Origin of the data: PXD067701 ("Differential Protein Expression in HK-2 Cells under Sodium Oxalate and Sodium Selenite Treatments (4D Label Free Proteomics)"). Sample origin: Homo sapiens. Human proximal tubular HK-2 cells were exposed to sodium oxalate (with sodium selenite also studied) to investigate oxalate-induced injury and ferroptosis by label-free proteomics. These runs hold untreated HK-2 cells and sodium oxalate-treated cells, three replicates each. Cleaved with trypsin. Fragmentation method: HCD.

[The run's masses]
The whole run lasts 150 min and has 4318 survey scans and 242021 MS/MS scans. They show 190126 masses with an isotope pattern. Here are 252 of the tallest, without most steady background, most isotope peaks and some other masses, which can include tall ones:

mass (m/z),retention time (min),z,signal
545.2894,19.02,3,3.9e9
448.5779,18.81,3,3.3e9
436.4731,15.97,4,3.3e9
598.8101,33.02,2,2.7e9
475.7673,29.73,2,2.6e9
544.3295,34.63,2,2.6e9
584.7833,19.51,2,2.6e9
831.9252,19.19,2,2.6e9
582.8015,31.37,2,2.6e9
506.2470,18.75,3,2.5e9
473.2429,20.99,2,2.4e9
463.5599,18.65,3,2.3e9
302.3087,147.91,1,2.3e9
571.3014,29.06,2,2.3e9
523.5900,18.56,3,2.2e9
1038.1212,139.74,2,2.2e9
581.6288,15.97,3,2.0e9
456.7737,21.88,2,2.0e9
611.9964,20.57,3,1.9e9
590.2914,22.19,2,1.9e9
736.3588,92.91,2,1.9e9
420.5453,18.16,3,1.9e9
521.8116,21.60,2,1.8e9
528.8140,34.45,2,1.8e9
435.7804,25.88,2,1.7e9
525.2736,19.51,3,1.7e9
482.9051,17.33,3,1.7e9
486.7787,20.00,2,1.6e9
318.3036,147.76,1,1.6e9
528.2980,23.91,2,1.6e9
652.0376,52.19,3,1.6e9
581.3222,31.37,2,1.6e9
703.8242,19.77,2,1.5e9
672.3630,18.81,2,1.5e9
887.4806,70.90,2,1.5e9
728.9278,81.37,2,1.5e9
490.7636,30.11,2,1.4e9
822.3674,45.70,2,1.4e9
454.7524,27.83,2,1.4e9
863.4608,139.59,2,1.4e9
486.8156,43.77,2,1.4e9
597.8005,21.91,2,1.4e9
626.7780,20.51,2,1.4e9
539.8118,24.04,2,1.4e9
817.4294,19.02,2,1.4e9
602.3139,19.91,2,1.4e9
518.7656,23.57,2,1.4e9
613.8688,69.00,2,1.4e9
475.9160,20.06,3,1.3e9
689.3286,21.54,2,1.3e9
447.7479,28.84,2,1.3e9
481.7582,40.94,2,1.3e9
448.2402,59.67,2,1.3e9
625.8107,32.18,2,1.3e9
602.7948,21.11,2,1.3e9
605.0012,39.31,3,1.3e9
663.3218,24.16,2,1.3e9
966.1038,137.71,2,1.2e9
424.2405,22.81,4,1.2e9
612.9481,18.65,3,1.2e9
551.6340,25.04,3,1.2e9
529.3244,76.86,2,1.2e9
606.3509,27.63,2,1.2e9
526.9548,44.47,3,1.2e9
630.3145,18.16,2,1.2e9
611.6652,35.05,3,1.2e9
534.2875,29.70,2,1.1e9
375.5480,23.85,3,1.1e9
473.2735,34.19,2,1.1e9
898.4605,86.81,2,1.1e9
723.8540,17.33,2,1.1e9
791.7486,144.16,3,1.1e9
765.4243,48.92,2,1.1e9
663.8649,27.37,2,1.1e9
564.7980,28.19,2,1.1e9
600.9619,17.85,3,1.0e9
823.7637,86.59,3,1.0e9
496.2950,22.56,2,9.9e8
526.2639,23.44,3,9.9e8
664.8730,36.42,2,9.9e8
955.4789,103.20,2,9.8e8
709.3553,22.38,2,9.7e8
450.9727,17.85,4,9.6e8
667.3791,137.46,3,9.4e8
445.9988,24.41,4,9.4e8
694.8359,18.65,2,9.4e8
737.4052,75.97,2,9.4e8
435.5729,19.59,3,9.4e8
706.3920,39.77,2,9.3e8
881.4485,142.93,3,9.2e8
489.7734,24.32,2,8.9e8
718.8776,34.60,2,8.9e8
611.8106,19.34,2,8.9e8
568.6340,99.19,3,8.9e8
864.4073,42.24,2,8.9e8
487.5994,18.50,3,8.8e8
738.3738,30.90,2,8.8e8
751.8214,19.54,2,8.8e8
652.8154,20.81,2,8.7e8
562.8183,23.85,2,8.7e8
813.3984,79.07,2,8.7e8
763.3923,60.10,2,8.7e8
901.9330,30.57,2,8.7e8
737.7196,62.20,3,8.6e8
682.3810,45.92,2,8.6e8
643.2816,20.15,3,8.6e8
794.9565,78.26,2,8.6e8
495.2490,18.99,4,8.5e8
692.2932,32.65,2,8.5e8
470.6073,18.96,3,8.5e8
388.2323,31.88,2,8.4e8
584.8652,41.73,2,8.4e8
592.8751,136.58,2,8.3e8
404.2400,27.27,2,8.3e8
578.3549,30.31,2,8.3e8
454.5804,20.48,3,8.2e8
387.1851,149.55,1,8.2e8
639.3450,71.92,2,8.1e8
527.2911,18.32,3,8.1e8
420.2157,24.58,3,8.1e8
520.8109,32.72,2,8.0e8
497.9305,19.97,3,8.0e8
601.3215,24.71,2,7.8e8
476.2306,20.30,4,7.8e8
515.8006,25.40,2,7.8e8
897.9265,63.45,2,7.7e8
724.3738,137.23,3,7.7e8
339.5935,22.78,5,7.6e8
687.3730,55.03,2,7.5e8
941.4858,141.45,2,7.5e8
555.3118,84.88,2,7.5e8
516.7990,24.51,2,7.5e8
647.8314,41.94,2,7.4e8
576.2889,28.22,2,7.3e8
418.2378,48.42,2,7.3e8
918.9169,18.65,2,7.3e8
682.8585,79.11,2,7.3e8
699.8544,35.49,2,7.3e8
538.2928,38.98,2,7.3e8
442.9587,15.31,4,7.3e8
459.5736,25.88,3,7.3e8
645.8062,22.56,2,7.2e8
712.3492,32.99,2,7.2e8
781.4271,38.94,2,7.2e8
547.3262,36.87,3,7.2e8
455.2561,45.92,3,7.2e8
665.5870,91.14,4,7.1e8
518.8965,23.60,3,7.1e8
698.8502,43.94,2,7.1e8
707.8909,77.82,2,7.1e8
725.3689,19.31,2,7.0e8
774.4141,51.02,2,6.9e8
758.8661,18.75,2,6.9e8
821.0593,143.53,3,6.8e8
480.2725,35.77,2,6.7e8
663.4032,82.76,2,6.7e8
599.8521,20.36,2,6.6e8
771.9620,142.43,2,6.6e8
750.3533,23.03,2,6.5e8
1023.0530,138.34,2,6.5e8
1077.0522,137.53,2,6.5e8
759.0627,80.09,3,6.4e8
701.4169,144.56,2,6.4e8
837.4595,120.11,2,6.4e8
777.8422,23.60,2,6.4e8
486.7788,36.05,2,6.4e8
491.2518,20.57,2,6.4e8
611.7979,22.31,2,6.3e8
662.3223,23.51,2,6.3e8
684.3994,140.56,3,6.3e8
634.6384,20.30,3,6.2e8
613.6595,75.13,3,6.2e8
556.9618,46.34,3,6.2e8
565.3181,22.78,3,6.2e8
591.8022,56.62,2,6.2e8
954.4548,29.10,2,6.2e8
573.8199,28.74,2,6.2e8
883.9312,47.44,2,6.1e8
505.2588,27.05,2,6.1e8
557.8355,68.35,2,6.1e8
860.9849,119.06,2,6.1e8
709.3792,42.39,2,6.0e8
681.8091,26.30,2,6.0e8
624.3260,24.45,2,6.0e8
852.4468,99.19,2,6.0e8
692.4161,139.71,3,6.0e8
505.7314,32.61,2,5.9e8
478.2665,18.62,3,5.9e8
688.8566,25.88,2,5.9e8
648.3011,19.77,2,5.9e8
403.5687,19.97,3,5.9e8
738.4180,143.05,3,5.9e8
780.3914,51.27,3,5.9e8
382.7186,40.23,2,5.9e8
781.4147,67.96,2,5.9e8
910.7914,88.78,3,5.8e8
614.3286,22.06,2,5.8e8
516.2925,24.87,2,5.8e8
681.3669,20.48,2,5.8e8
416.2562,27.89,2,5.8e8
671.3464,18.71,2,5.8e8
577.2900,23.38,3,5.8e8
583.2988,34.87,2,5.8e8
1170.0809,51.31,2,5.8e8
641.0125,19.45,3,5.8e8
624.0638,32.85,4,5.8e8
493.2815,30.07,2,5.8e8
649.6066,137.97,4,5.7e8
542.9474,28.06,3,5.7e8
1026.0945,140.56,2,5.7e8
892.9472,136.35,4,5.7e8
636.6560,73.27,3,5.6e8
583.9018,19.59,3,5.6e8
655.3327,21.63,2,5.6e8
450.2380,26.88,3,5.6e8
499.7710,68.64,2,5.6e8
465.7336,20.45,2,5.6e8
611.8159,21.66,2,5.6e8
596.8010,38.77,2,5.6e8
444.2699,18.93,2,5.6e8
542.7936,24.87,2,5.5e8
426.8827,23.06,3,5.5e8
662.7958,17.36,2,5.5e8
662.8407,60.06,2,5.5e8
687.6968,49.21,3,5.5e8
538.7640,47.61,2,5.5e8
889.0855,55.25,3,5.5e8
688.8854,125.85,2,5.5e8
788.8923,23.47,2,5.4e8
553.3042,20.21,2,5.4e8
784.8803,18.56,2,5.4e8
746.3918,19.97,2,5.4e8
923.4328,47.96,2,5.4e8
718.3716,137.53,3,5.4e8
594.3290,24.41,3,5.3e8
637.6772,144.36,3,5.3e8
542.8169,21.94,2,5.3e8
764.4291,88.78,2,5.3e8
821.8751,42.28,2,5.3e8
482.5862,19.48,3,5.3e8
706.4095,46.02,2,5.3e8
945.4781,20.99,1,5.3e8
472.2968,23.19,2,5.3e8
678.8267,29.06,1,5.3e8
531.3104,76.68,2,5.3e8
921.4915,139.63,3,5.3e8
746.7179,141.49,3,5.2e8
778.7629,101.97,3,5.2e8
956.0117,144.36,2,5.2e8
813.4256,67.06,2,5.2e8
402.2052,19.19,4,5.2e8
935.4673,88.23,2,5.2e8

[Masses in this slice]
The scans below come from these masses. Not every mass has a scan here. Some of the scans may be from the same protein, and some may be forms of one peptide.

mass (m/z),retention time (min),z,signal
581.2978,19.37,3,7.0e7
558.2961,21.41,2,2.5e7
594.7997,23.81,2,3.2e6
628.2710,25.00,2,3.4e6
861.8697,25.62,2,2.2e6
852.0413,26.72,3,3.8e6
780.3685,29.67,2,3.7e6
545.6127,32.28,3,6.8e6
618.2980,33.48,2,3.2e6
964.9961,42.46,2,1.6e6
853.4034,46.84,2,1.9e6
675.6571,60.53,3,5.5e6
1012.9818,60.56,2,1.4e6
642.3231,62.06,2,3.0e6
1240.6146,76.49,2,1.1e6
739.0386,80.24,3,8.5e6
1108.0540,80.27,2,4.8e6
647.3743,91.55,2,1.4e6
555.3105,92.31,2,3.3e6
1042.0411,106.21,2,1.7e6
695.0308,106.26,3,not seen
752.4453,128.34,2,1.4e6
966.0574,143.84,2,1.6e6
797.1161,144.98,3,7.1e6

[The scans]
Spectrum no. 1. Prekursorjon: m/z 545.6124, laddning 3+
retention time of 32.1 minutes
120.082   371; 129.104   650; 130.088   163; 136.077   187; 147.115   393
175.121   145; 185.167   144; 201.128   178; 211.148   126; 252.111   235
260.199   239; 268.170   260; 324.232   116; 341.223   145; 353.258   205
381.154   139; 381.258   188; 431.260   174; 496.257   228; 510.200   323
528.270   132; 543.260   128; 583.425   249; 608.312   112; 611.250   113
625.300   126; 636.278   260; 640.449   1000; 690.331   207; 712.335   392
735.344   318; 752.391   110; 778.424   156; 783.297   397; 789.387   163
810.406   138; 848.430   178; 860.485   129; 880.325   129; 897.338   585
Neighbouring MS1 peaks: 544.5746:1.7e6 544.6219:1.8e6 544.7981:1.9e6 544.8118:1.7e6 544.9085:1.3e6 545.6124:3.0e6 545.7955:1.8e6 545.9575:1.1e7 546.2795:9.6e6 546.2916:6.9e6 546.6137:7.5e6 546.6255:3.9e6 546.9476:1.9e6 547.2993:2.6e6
Proposed peptide: MPPHIYAISESAYR [probable, 90%]
Annotation: imm. Y (136.077) | y1 (175.121) | y4 (496.257) | y5 (625.300) | y6 (712.335) | y13(2+) (752.391) | b7 (810.406)

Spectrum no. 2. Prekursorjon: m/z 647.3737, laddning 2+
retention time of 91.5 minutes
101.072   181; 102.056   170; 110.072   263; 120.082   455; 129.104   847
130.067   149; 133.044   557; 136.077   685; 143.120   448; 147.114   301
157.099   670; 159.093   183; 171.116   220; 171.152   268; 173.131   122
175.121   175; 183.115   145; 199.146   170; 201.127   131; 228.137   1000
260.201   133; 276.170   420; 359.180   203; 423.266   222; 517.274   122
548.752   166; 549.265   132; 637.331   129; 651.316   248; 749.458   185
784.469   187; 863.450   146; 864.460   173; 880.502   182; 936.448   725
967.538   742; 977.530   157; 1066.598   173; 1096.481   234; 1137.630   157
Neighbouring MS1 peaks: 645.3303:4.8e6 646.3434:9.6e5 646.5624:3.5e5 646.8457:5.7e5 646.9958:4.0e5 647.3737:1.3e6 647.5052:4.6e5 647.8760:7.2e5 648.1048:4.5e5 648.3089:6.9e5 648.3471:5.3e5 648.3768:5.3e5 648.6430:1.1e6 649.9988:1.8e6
Proposed peptide: GVAVSMLNVYLK [secure, 99%]
Annotation: a2 (129.104) | imm. Y (136.077) | internal VA-28 (143.120) | y1 (147.114) | b2 (157.099) | internal VA (171.116) | b3 (228.137) | y2 (260.201) | internal MLN (359.180) | y3 (423.266) | y6 (749.458) | y7 (880.502) | y8 (967.538) | y9 (1066.598) | y10 (1137.630)

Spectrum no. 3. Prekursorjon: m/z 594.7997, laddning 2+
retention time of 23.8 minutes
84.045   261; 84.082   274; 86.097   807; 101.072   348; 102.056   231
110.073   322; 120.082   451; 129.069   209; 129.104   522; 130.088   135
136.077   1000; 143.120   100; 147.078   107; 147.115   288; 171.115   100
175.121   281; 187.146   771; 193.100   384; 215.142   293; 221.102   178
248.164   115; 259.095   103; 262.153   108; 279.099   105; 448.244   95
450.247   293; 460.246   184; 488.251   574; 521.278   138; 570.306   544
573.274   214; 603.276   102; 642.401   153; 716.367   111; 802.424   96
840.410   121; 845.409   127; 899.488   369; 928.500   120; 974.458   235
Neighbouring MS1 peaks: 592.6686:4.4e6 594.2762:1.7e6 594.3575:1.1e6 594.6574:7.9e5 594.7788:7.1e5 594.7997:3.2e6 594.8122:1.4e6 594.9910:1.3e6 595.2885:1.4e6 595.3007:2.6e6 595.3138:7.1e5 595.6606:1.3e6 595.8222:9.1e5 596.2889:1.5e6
Proposed peptide: TLEELDPESR [secure, 99%]
Annotation: imm. E-18 (84.045) | imm. L/I (86.097) | imm. E (102.056) | y1 (175.121) | a2 (187.146) | b2 (215.142) | y2 (262.153) | y4 (488.251) | y5 (603.276) | y6 (716.367) | y7 (845.409) | y8 (974.458)

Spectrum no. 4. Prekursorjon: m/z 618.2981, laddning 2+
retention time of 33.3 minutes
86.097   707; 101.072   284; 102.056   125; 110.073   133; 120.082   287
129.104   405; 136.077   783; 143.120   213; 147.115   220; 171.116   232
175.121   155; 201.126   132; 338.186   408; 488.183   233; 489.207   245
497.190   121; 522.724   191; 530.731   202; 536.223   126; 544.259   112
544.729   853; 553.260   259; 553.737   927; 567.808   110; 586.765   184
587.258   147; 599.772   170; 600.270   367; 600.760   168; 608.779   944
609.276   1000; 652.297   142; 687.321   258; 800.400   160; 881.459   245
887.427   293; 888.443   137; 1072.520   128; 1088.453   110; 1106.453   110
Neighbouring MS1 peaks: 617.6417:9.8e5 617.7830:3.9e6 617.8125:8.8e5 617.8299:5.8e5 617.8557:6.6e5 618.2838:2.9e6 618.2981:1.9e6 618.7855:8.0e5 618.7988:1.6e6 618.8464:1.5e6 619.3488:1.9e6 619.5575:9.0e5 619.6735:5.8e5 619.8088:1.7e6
Proposed peptide: YGQSLSFDYR [secure, 99%]
Annotation: imm. L/I (86.097) | imm. Q (101.072) | imm. F (120.082) | imm. Y (136.077) | y1 (175.121) | y2 (338.186) | y4 (600.270) | parent-18(2+) (609.276) | y5 (687.321) | y6 (800.400) | y7 (887.427) | y9 (1072.520)

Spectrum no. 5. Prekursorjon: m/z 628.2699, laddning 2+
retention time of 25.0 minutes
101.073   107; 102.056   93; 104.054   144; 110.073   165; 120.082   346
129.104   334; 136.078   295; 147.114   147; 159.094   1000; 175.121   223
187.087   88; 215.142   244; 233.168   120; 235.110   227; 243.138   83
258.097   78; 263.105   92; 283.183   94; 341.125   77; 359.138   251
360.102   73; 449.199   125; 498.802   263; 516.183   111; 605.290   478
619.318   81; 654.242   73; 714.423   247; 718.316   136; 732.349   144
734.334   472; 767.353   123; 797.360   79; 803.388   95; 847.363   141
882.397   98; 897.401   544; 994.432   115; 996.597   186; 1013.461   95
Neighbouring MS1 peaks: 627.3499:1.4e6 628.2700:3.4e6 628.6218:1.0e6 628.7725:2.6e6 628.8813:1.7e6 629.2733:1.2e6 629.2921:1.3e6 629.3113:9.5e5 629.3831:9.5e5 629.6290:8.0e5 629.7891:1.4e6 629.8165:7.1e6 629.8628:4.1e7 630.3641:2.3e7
Proposed peptide: DGWYEGVC(cam)NR [secure, 99%]
Annotation: imm. E (102.056) | imm. Y (136.078) | imm. W (159.094) | y1 (175.121) | b3-18 (341.125) | b3 (359.138) | y3 (449.199) | y5 (605.290) | y6 (734.334) | y7 (897.401)

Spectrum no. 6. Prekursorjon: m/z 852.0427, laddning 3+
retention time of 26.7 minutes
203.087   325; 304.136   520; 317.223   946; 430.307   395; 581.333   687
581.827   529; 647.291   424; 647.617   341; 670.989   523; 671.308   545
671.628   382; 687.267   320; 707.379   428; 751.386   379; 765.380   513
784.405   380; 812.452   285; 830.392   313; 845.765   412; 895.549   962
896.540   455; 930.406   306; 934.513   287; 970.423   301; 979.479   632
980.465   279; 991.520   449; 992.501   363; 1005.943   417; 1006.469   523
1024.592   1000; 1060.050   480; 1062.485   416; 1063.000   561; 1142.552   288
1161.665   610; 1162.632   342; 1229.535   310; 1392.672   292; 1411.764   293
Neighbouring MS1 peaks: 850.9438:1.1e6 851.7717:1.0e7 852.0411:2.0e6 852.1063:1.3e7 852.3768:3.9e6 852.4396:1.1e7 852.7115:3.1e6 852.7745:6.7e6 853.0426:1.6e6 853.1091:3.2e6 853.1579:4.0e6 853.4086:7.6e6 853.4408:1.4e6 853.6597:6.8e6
Proposed peptide: PGFGGPNC(cam)EHGAFSC(cam)PAC(cam)YNQVK [uncertain, 55%]
Annotation: y8 (979.479)

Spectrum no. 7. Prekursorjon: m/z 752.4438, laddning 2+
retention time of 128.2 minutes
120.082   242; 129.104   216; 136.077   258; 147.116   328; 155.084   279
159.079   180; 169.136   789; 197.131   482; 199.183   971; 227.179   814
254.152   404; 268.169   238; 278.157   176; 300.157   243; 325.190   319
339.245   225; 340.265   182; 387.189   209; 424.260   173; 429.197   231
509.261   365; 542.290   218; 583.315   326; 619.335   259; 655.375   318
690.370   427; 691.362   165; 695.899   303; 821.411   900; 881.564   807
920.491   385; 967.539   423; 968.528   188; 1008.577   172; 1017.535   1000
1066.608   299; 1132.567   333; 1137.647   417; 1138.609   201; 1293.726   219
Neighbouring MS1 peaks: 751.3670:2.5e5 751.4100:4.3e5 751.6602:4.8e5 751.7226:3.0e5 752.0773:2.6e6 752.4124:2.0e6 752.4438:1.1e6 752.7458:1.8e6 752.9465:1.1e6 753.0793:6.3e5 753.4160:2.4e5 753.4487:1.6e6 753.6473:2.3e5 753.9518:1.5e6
Relative to scan 2, this peptide measures about 210.14 Da heavier. Recurring here: scan 2's y1, y8, y9 and y10.
Proposed peptide: LPGVAVSMLNVYLK [probable, 90%]
Annotation: y1-18 (129.104) | imm. Y (136.077) | y1 (147.116) | b3 (268.169) | y13(2+) (695.899) | y8 (967.539) | y9 (1066.608) | y10 (1137.647)

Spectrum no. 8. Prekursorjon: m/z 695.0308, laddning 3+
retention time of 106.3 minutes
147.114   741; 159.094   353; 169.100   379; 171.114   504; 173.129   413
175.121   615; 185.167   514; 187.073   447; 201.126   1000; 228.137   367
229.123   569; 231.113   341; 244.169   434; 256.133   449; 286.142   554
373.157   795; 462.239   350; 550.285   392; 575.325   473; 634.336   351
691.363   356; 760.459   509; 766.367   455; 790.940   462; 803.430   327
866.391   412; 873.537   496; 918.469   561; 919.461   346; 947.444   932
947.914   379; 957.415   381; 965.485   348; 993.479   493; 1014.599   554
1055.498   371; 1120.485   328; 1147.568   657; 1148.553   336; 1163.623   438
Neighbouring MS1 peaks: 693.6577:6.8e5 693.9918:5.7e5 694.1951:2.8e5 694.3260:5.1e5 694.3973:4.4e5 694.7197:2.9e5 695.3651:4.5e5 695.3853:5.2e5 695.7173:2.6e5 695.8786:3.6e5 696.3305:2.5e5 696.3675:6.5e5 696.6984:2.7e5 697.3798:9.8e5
Proposed peptide: AVIGSTYMLTQDEVLWEK [probable, 90%]
Annotation: y1 (147.114) | imm. W (159.094) | b2 (171.114) | y3 (462.239) | y4 (575.325) | y6 (803.430) | y7 (918.469) | y9 (1147.568)

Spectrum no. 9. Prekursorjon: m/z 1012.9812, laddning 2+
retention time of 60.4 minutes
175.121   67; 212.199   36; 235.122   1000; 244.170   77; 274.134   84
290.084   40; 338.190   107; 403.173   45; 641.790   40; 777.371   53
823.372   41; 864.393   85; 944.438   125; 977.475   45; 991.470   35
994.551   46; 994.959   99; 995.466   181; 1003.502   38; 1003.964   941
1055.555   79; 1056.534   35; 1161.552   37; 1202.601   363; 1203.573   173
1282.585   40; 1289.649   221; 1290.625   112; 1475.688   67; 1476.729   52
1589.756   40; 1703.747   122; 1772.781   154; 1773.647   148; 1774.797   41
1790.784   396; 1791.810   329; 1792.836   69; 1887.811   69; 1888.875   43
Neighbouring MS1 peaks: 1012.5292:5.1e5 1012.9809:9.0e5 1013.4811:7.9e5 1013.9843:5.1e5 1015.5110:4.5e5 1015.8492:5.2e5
Proposed peptide: HPSNNWSPQLSYFEYR [secure, 99%]
Annotation: y1 (175.121) | b2 (235.122) | y2 (338.190) | y5 (777.371) | y6 (864.393) | y15(2+) (944.438) | y7 (977.475) | parent-18(2+) (1003.964) | b10 (1161.552) | y9 (1202.601) | y10 (1289.649) | y11 (1475.688) | y12 (1589.756) | y14-18 (1772.781) | y14 (1790.784)

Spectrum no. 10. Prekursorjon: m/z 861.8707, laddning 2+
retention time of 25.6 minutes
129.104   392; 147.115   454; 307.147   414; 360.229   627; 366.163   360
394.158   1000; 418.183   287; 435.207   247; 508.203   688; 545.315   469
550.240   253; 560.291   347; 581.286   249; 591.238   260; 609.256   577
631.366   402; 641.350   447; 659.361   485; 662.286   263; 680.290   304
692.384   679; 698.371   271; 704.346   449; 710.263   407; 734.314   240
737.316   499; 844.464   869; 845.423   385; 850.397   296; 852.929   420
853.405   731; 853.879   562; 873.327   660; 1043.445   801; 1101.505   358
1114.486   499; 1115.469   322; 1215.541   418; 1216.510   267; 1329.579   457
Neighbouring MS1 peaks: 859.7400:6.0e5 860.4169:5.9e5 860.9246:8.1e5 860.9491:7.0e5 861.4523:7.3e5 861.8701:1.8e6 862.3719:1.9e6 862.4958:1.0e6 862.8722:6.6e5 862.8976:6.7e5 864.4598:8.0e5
Proposed peptide: C(pyrocam)IHNTAGIYC(cam)DQC(cam)K [favoured, 70%]
Annotation: y1-18 (129.104) | y1 (147.115) | y2 (307.147) | a3 (366.163) | b3 (394.158) | y3-17 (418.183) | y3 (435.207) | b4 (508.203) | y4 (550.240) | b5-18 (591.238) | b5 (609.256) | b6-18 (662.286) | b6 (680.290) | y5 (710.263) | b7 (737.316) | b8 (850.397) | y6 (873.327) | y8 (1043.445) | y9 (1114.486) | y10 (1215.541) | y11 (1329.579)

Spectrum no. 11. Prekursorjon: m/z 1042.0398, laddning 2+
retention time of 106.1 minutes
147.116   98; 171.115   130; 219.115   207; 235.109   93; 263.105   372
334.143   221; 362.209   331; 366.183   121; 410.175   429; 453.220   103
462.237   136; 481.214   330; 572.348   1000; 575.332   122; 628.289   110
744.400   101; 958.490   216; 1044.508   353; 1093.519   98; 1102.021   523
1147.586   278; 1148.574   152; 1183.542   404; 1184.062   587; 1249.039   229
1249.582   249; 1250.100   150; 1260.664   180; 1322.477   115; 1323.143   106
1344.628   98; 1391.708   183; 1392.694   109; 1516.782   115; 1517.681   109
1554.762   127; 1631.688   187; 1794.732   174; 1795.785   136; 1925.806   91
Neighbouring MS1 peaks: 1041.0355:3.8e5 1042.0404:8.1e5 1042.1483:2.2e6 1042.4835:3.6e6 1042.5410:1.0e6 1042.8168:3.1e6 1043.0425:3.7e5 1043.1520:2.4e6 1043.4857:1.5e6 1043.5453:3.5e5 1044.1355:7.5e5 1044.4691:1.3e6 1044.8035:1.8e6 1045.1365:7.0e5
Same neutral mass as scan 8, at another charge and at about the same time. Shared peaks include that scan's b2, y1, y3 and y4.
Proposed peptide: AVIGSTYMLTQDEVLWEK [probable, 90%]
Annotation: y1 (147.116) | b2 (171.115) | y3 (462.237) | y4 (575.332) | b11-18 (1147.586) | b11-17 (1148.574) | y10 (1260.664) | y11 (1391.708) | y12 (1554.762)

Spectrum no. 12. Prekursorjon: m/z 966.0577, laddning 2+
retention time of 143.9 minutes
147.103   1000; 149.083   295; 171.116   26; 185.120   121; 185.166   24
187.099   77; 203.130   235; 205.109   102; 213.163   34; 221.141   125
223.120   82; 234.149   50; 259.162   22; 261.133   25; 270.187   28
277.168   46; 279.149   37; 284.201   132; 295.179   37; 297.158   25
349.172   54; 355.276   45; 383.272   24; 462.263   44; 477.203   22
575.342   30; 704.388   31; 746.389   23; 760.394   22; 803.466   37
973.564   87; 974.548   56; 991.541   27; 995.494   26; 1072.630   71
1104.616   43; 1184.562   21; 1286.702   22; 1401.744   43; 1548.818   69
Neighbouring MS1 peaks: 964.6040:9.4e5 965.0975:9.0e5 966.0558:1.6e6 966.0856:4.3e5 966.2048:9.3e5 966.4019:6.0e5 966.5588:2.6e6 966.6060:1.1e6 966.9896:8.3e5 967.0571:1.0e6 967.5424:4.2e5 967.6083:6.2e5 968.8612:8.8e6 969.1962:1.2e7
Proposed peptide: SLSGTGRSLVGSWLKLNR [uncertain, 60%]
Annotation: b8 (746.389) | y8 (973.564) | y9 (1072.630) | b14 (1401.744)

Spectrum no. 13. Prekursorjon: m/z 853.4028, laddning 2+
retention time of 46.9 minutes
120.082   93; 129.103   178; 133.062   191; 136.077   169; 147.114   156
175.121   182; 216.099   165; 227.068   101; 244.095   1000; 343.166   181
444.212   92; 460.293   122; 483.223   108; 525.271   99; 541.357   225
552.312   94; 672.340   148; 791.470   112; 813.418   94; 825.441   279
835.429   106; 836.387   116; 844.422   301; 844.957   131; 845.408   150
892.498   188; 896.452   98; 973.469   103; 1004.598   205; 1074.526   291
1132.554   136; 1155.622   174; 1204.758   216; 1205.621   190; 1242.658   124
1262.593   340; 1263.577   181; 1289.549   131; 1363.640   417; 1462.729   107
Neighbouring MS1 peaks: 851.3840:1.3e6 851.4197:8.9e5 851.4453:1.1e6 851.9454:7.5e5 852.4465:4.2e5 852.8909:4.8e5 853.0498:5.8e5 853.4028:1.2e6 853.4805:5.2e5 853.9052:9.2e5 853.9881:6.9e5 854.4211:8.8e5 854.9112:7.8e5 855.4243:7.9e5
Proposed peptide: DQVTGMTETAFGSAYK [secure, 99%]
Annotation: imm. F (120.082) | y1-18 (129.103) | imm. Y (136.077) | y1 (147.114) | a2 (216.099) | b2-17 (227.068) | b2 (244.095) | b3 (343.166) | b4 (444.212) | b5-18 (483.223) | y5 (525.271) | y6 (672.340) | y8 (844.422) | y9 (973.469) | y10 (1074.526) | y12 (1262.593) | y13 (1363.640)

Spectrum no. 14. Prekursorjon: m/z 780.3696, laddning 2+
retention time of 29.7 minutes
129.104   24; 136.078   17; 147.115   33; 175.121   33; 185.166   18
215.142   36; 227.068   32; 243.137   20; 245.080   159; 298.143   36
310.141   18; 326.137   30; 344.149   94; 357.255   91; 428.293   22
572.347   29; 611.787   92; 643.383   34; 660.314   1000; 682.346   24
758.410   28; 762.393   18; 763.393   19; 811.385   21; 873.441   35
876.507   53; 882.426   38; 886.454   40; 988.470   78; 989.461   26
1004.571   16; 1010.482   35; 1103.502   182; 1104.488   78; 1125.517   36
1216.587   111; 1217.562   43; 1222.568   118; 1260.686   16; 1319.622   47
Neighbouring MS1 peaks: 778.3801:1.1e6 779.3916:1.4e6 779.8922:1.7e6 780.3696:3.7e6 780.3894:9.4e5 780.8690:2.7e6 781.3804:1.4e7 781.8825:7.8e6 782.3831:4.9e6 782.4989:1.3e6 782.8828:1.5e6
Proposed peptide: EDVLDDDDAGSAPLK [secure, 99%]
Annotation: y1-18 (129.104) | y1 (147.115) | b2-18 (227.068) | b2 (245.080) | b3-18 (326.137) | b3 (344.149) | y3 (357.255) | y4 (428.293) | y6 (572.347) | y7 (643.383) | y8 (758.410) | y9 (873.441) | y10 (988.470) | y11 (1103.502) | y12 (1216.587)

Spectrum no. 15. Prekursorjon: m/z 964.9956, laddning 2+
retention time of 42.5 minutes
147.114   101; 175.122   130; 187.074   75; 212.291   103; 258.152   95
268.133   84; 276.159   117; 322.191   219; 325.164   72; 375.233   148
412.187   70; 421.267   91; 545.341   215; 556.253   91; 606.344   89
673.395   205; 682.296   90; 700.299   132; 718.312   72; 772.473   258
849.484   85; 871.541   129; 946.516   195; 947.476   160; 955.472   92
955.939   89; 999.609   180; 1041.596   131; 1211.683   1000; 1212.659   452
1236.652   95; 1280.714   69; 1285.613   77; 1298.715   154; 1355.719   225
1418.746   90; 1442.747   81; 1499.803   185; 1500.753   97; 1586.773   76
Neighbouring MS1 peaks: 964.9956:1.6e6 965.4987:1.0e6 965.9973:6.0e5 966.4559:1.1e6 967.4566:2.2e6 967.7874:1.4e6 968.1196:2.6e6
Proposed peptide: EGVGSGSGSPDGAVVQGLVEK [secure, 99%]
Annotation: y1 (147.114) | b2 (187.074) | a3 (258.152) | b3-18 (268.133) | y2 (276.159) | y3 (375.233) | b5-18 (412.187) | y5 (545.341) | b7-18 (556.253) | y12(2+) (606.344) | y6 (673.395) | b9-18 (700.299) | b9 (718.312) | y7 (772.473) | y8 (871.541) | y10 (999.609) | y12 (1211.683) | y13-18 (1280.714) | y13 (1298.715) | y14 (1355.719) | y15 (1442.747) | y16 (1499.803)

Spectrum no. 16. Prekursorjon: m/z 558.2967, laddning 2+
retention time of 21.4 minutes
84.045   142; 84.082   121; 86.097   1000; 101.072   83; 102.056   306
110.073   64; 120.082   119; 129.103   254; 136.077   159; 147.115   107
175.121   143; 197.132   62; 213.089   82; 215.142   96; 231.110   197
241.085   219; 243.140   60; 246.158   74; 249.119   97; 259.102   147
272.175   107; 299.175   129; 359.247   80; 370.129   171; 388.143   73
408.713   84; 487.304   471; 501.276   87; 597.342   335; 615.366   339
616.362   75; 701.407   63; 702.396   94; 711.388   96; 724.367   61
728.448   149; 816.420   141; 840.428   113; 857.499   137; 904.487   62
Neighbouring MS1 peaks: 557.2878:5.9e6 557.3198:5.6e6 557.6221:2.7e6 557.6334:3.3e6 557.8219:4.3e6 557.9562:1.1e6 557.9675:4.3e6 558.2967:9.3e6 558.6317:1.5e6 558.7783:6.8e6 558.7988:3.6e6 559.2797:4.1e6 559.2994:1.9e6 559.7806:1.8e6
Proposed peptide: EEELQGALAR [secure, 99%]
Annotation: imm. E-18 (84.045) | imm. L/I (86.097) | imm. Q (101.072) | a1 (102.056) | y1 (175.121) | b2-18 (241.085) | y2 (246.158) | internal LQG (299.175) | y3 (359.247) | b3-18 (370.129) | b3 (388.143) | y5 (487.304) | y6 (615.366) | y7 (728.448) | y8 (857.499)

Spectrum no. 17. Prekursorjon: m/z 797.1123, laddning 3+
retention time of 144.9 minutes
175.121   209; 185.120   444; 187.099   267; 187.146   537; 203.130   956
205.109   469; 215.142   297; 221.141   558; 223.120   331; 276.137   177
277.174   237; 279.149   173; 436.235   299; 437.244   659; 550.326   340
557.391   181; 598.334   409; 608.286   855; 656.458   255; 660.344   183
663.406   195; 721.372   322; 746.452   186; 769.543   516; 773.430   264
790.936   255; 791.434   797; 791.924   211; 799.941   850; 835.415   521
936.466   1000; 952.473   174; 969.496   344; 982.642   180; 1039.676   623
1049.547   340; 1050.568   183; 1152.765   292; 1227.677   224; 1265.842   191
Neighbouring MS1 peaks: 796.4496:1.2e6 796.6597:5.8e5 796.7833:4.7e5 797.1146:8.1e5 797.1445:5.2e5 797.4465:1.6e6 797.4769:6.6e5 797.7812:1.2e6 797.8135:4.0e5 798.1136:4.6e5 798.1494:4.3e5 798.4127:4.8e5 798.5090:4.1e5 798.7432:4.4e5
Proposed peptide: unknown

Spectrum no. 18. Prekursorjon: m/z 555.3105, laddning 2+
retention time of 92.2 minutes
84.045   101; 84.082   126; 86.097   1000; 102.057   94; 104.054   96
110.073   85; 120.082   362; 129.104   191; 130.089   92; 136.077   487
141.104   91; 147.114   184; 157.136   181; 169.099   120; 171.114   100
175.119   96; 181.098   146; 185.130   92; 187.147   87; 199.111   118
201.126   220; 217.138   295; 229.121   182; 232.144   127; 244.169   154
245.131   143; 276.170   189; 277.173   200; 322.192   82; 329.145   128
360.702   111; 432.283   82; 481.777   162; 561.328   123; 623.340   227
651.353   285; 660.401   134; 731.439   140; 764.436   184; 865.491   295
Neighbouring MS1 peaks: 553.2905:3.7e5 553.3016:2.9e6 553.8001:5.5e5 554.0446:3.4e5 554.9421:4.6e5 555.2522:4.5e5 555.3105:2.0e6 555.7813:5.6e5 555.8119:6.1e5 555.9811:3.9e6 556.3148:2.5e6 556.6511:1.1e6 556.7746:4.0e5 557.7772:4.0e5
Proposed peptide: FPTISLEFR [secure, 99%]
Annotation: imm. E-18 (84.045) | imm. L/I (86.097) | imm. E (102.057) | imm. F (120.082) | y1 (175.119) | a2 (217.138) | b2 (245.131) | y2 (322.192) | y8(2+) (481.777) | y5 (651.353) | y6 (764.436) | y7 (865.491)

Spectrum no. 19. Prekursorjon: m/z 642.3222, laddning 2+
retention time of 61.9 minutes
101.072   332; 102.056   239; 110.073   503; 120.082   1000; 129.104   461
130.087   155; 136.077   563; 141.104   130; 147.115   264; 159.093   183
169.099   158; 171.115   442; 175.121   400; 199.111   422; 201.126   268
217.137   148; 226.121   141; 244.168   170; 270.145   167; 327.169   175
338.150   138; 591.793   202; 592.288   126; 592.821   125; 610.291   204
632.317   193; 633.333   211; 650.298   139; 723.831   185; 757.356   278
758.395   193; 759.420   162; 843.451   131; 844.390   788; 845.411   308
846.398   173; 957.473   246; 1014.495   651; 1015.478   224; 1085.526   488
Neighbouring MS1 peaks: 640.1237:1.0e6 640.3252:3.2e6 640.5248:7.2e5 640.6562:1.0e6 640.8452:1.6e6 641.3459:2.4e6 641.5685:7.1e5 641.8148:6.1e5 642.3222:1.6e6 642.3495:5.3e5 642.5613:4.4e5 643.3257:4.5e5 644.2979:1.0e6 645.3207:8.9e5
Proposed peptide: TPAGLSFFQC(cam)R [secure, 99%]
Annotation: imm. Q (101.072) | imm. F (120.082) | internal PA-28 (141.104) | internal PA (169.099) | a2 (171.115) | y1 (175.121) | b2 (199.111) | internal LS (201.126) | internal PAG (226.121) | b3 (270.145) | b4 (327.169) | y10(2+) (591.793) | y4 (610.291) | y5 (757.356) | y6 (844.390) | y7 (957.473) | y8 (1014.495) | y9 (1085.526)

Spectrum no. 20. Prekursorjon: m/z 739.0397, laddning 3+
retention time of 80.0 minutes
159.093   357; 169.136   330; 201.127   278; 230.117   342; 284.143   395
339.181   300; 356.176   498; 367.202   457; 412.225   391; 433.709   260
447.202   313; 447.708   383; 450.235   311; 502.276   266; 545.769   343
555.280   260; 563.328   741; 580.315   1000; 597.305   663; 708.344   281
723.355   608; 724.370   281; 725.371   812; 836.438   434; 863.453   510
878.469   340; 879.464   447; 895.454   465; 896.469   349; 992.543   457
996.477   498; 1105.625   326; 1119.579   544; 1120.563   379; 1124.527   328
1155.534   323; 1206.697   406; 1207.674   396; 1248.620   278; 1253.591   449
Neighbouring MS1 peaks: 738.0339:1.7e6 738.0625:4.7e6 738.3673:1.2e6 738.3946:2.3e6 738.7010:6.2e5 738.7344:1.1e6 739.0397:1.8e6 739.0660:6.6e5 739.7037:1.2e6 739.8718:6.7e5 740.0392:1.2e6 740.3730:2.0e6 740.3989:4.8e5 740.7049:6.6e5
Proposed peptide: PVSGAPAPWVEQC(cam)IC(cam)PVGYK [probable, 90%]
Annotation: imm. W (159.093) | a2 (169.136) | y3 (367.202) | b5 (412.225) | y5 (563.328) | b7 (580.315) | y6 (723.355) | y7 (836.438) | b9 (863.453) | y8 (996.477) | y9 (1124.527) | y10 (1253.591)

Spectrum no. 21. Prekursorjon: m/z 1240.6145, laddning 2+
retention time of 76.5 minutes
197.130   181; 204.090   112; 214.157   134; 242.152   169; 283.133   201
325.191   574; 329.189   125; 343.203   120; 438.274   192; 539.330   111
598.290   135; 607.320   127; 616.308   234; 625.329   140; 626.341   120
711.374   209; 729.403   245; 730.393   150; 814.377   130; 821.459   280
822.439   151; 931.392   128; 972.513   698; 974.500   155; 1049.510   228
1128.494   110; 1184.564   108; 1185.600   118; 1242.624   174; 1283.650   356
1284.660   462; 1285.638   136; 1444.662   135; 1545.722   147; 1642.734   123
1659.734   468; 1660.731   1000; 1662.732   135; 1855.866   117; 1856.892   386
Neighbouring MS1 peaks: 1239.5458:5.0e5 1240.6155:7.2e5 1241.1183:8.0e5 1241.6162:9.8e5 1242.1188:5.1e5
Proposed peptide: GAVTSEALKDPDVC(cam)TDPVQLTTY [probable, 90%]
Annotation: y2 (283.133) | internal PVQL (438.274) | b7-18 (598.290) | y5-18 (607.320) | y5 (625.329) | b8-18 (711.374) | b10 (972.513) | b12 (1184.564) | b13 (1283.650) | b13 iso1 (1284.660) | b16-17 (1642.734) | b16 (1659.734) | b18 (1855.866)

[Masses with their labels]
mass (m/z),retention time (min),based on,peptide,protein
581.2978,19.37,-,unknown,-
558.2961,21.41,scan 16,EEELQGALAR,MYH10
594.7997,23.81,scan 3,TLEELDPESR,MRPL54
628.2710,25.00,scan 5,DGWYEGVC(cam)NR,ABI1
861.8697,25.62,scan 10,C(pyrocam)IHNTAGIYC(cam)DQC(cam)K (uncertain),"LAMC2, if the peptide is right"
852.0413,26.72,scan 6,PGFGGPNC(cam)EHGAFSC(cam)PAC(cam)YNQVK (uncertain),"LAMC2, if the peptide is right"
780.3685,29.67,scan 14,EDVLDDDDAGSAPLK,BSG
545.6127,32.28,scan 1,MPPHIYAISESAYR,MYH10
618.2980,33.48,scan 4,YGQSLSFDYR,LAMC2
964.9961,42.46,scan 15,EGVGSGSGSPDGAVVQGLVEK,LAMC2
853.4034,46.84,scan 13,DQVTGMTETAFGSAYK,MYH10
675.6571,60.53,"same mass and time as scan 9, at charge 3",HPSNNWSPQLSYFEYR,LAMC2
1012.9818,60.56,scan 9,HPSNNWSPQLSYFEYR,LAMC2
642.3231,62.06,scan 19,TPAGLSFFQC(cam)R,MRPL38
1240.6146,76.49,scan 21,GAVTSEALKDPDVC(cam)TDPVQLTTY,MRPL54
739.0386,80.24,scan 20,PVSGAPAPWVEQC(cam)IC(cam)PVGYK,LAMC2
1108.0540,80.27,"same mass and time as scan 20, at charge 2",PVSGAPAPWVEQC(cam)IC(cam)PVGYK,LAMC2
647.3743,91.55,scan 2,GVAVSMLNVYLK,COX6A1
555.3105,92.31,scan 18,FPTISLEFR,FDFT1
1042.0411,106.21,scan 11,AVIGSTYMLTQDEVLWEK,MVP
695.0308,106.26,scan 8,AVIGSTYMLTQDEVLWEK,MVP
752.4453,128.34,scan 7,LPGVAVSMLNVYLK,COX6A1
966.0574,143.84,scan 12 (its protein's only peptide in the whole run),SLSGTGRSLVGSWLKLNR (uncertain),"KIAA0930, if the peptide is right (rests on one peptide)"
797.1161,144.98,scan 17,unknown,-

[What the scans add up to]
- Scans 1, 13 and 16: 3 peptides of Myosin-10 (MYH10, P35580). These scans cover residues 150-163, 629-644 and 1089-1098 of its 1976 residues.
- Scans 2 and 7: 2 peptides of Cytochrome c oxidase subunit 6A1, mitochondrial (COX6A1, P12074). These scans cover residues 47-60 of its 109 residues.
- Scans 3 and 21: 2 peptides of Large ribosomal subunit protein mL54 (MRPL54, Q6P161). These scans cover residues 49-71 and 106-115 of its 138 residues.
- Scans 4, 9, 15 and 20: 4 peptides of Laminin subunit gamma-2 (LAMC2, Q13753). These scans cover residues 265-274, 322-337, 370-389 and 799-819 of its 1193 residues. Scans 6 and 10 may belong here too.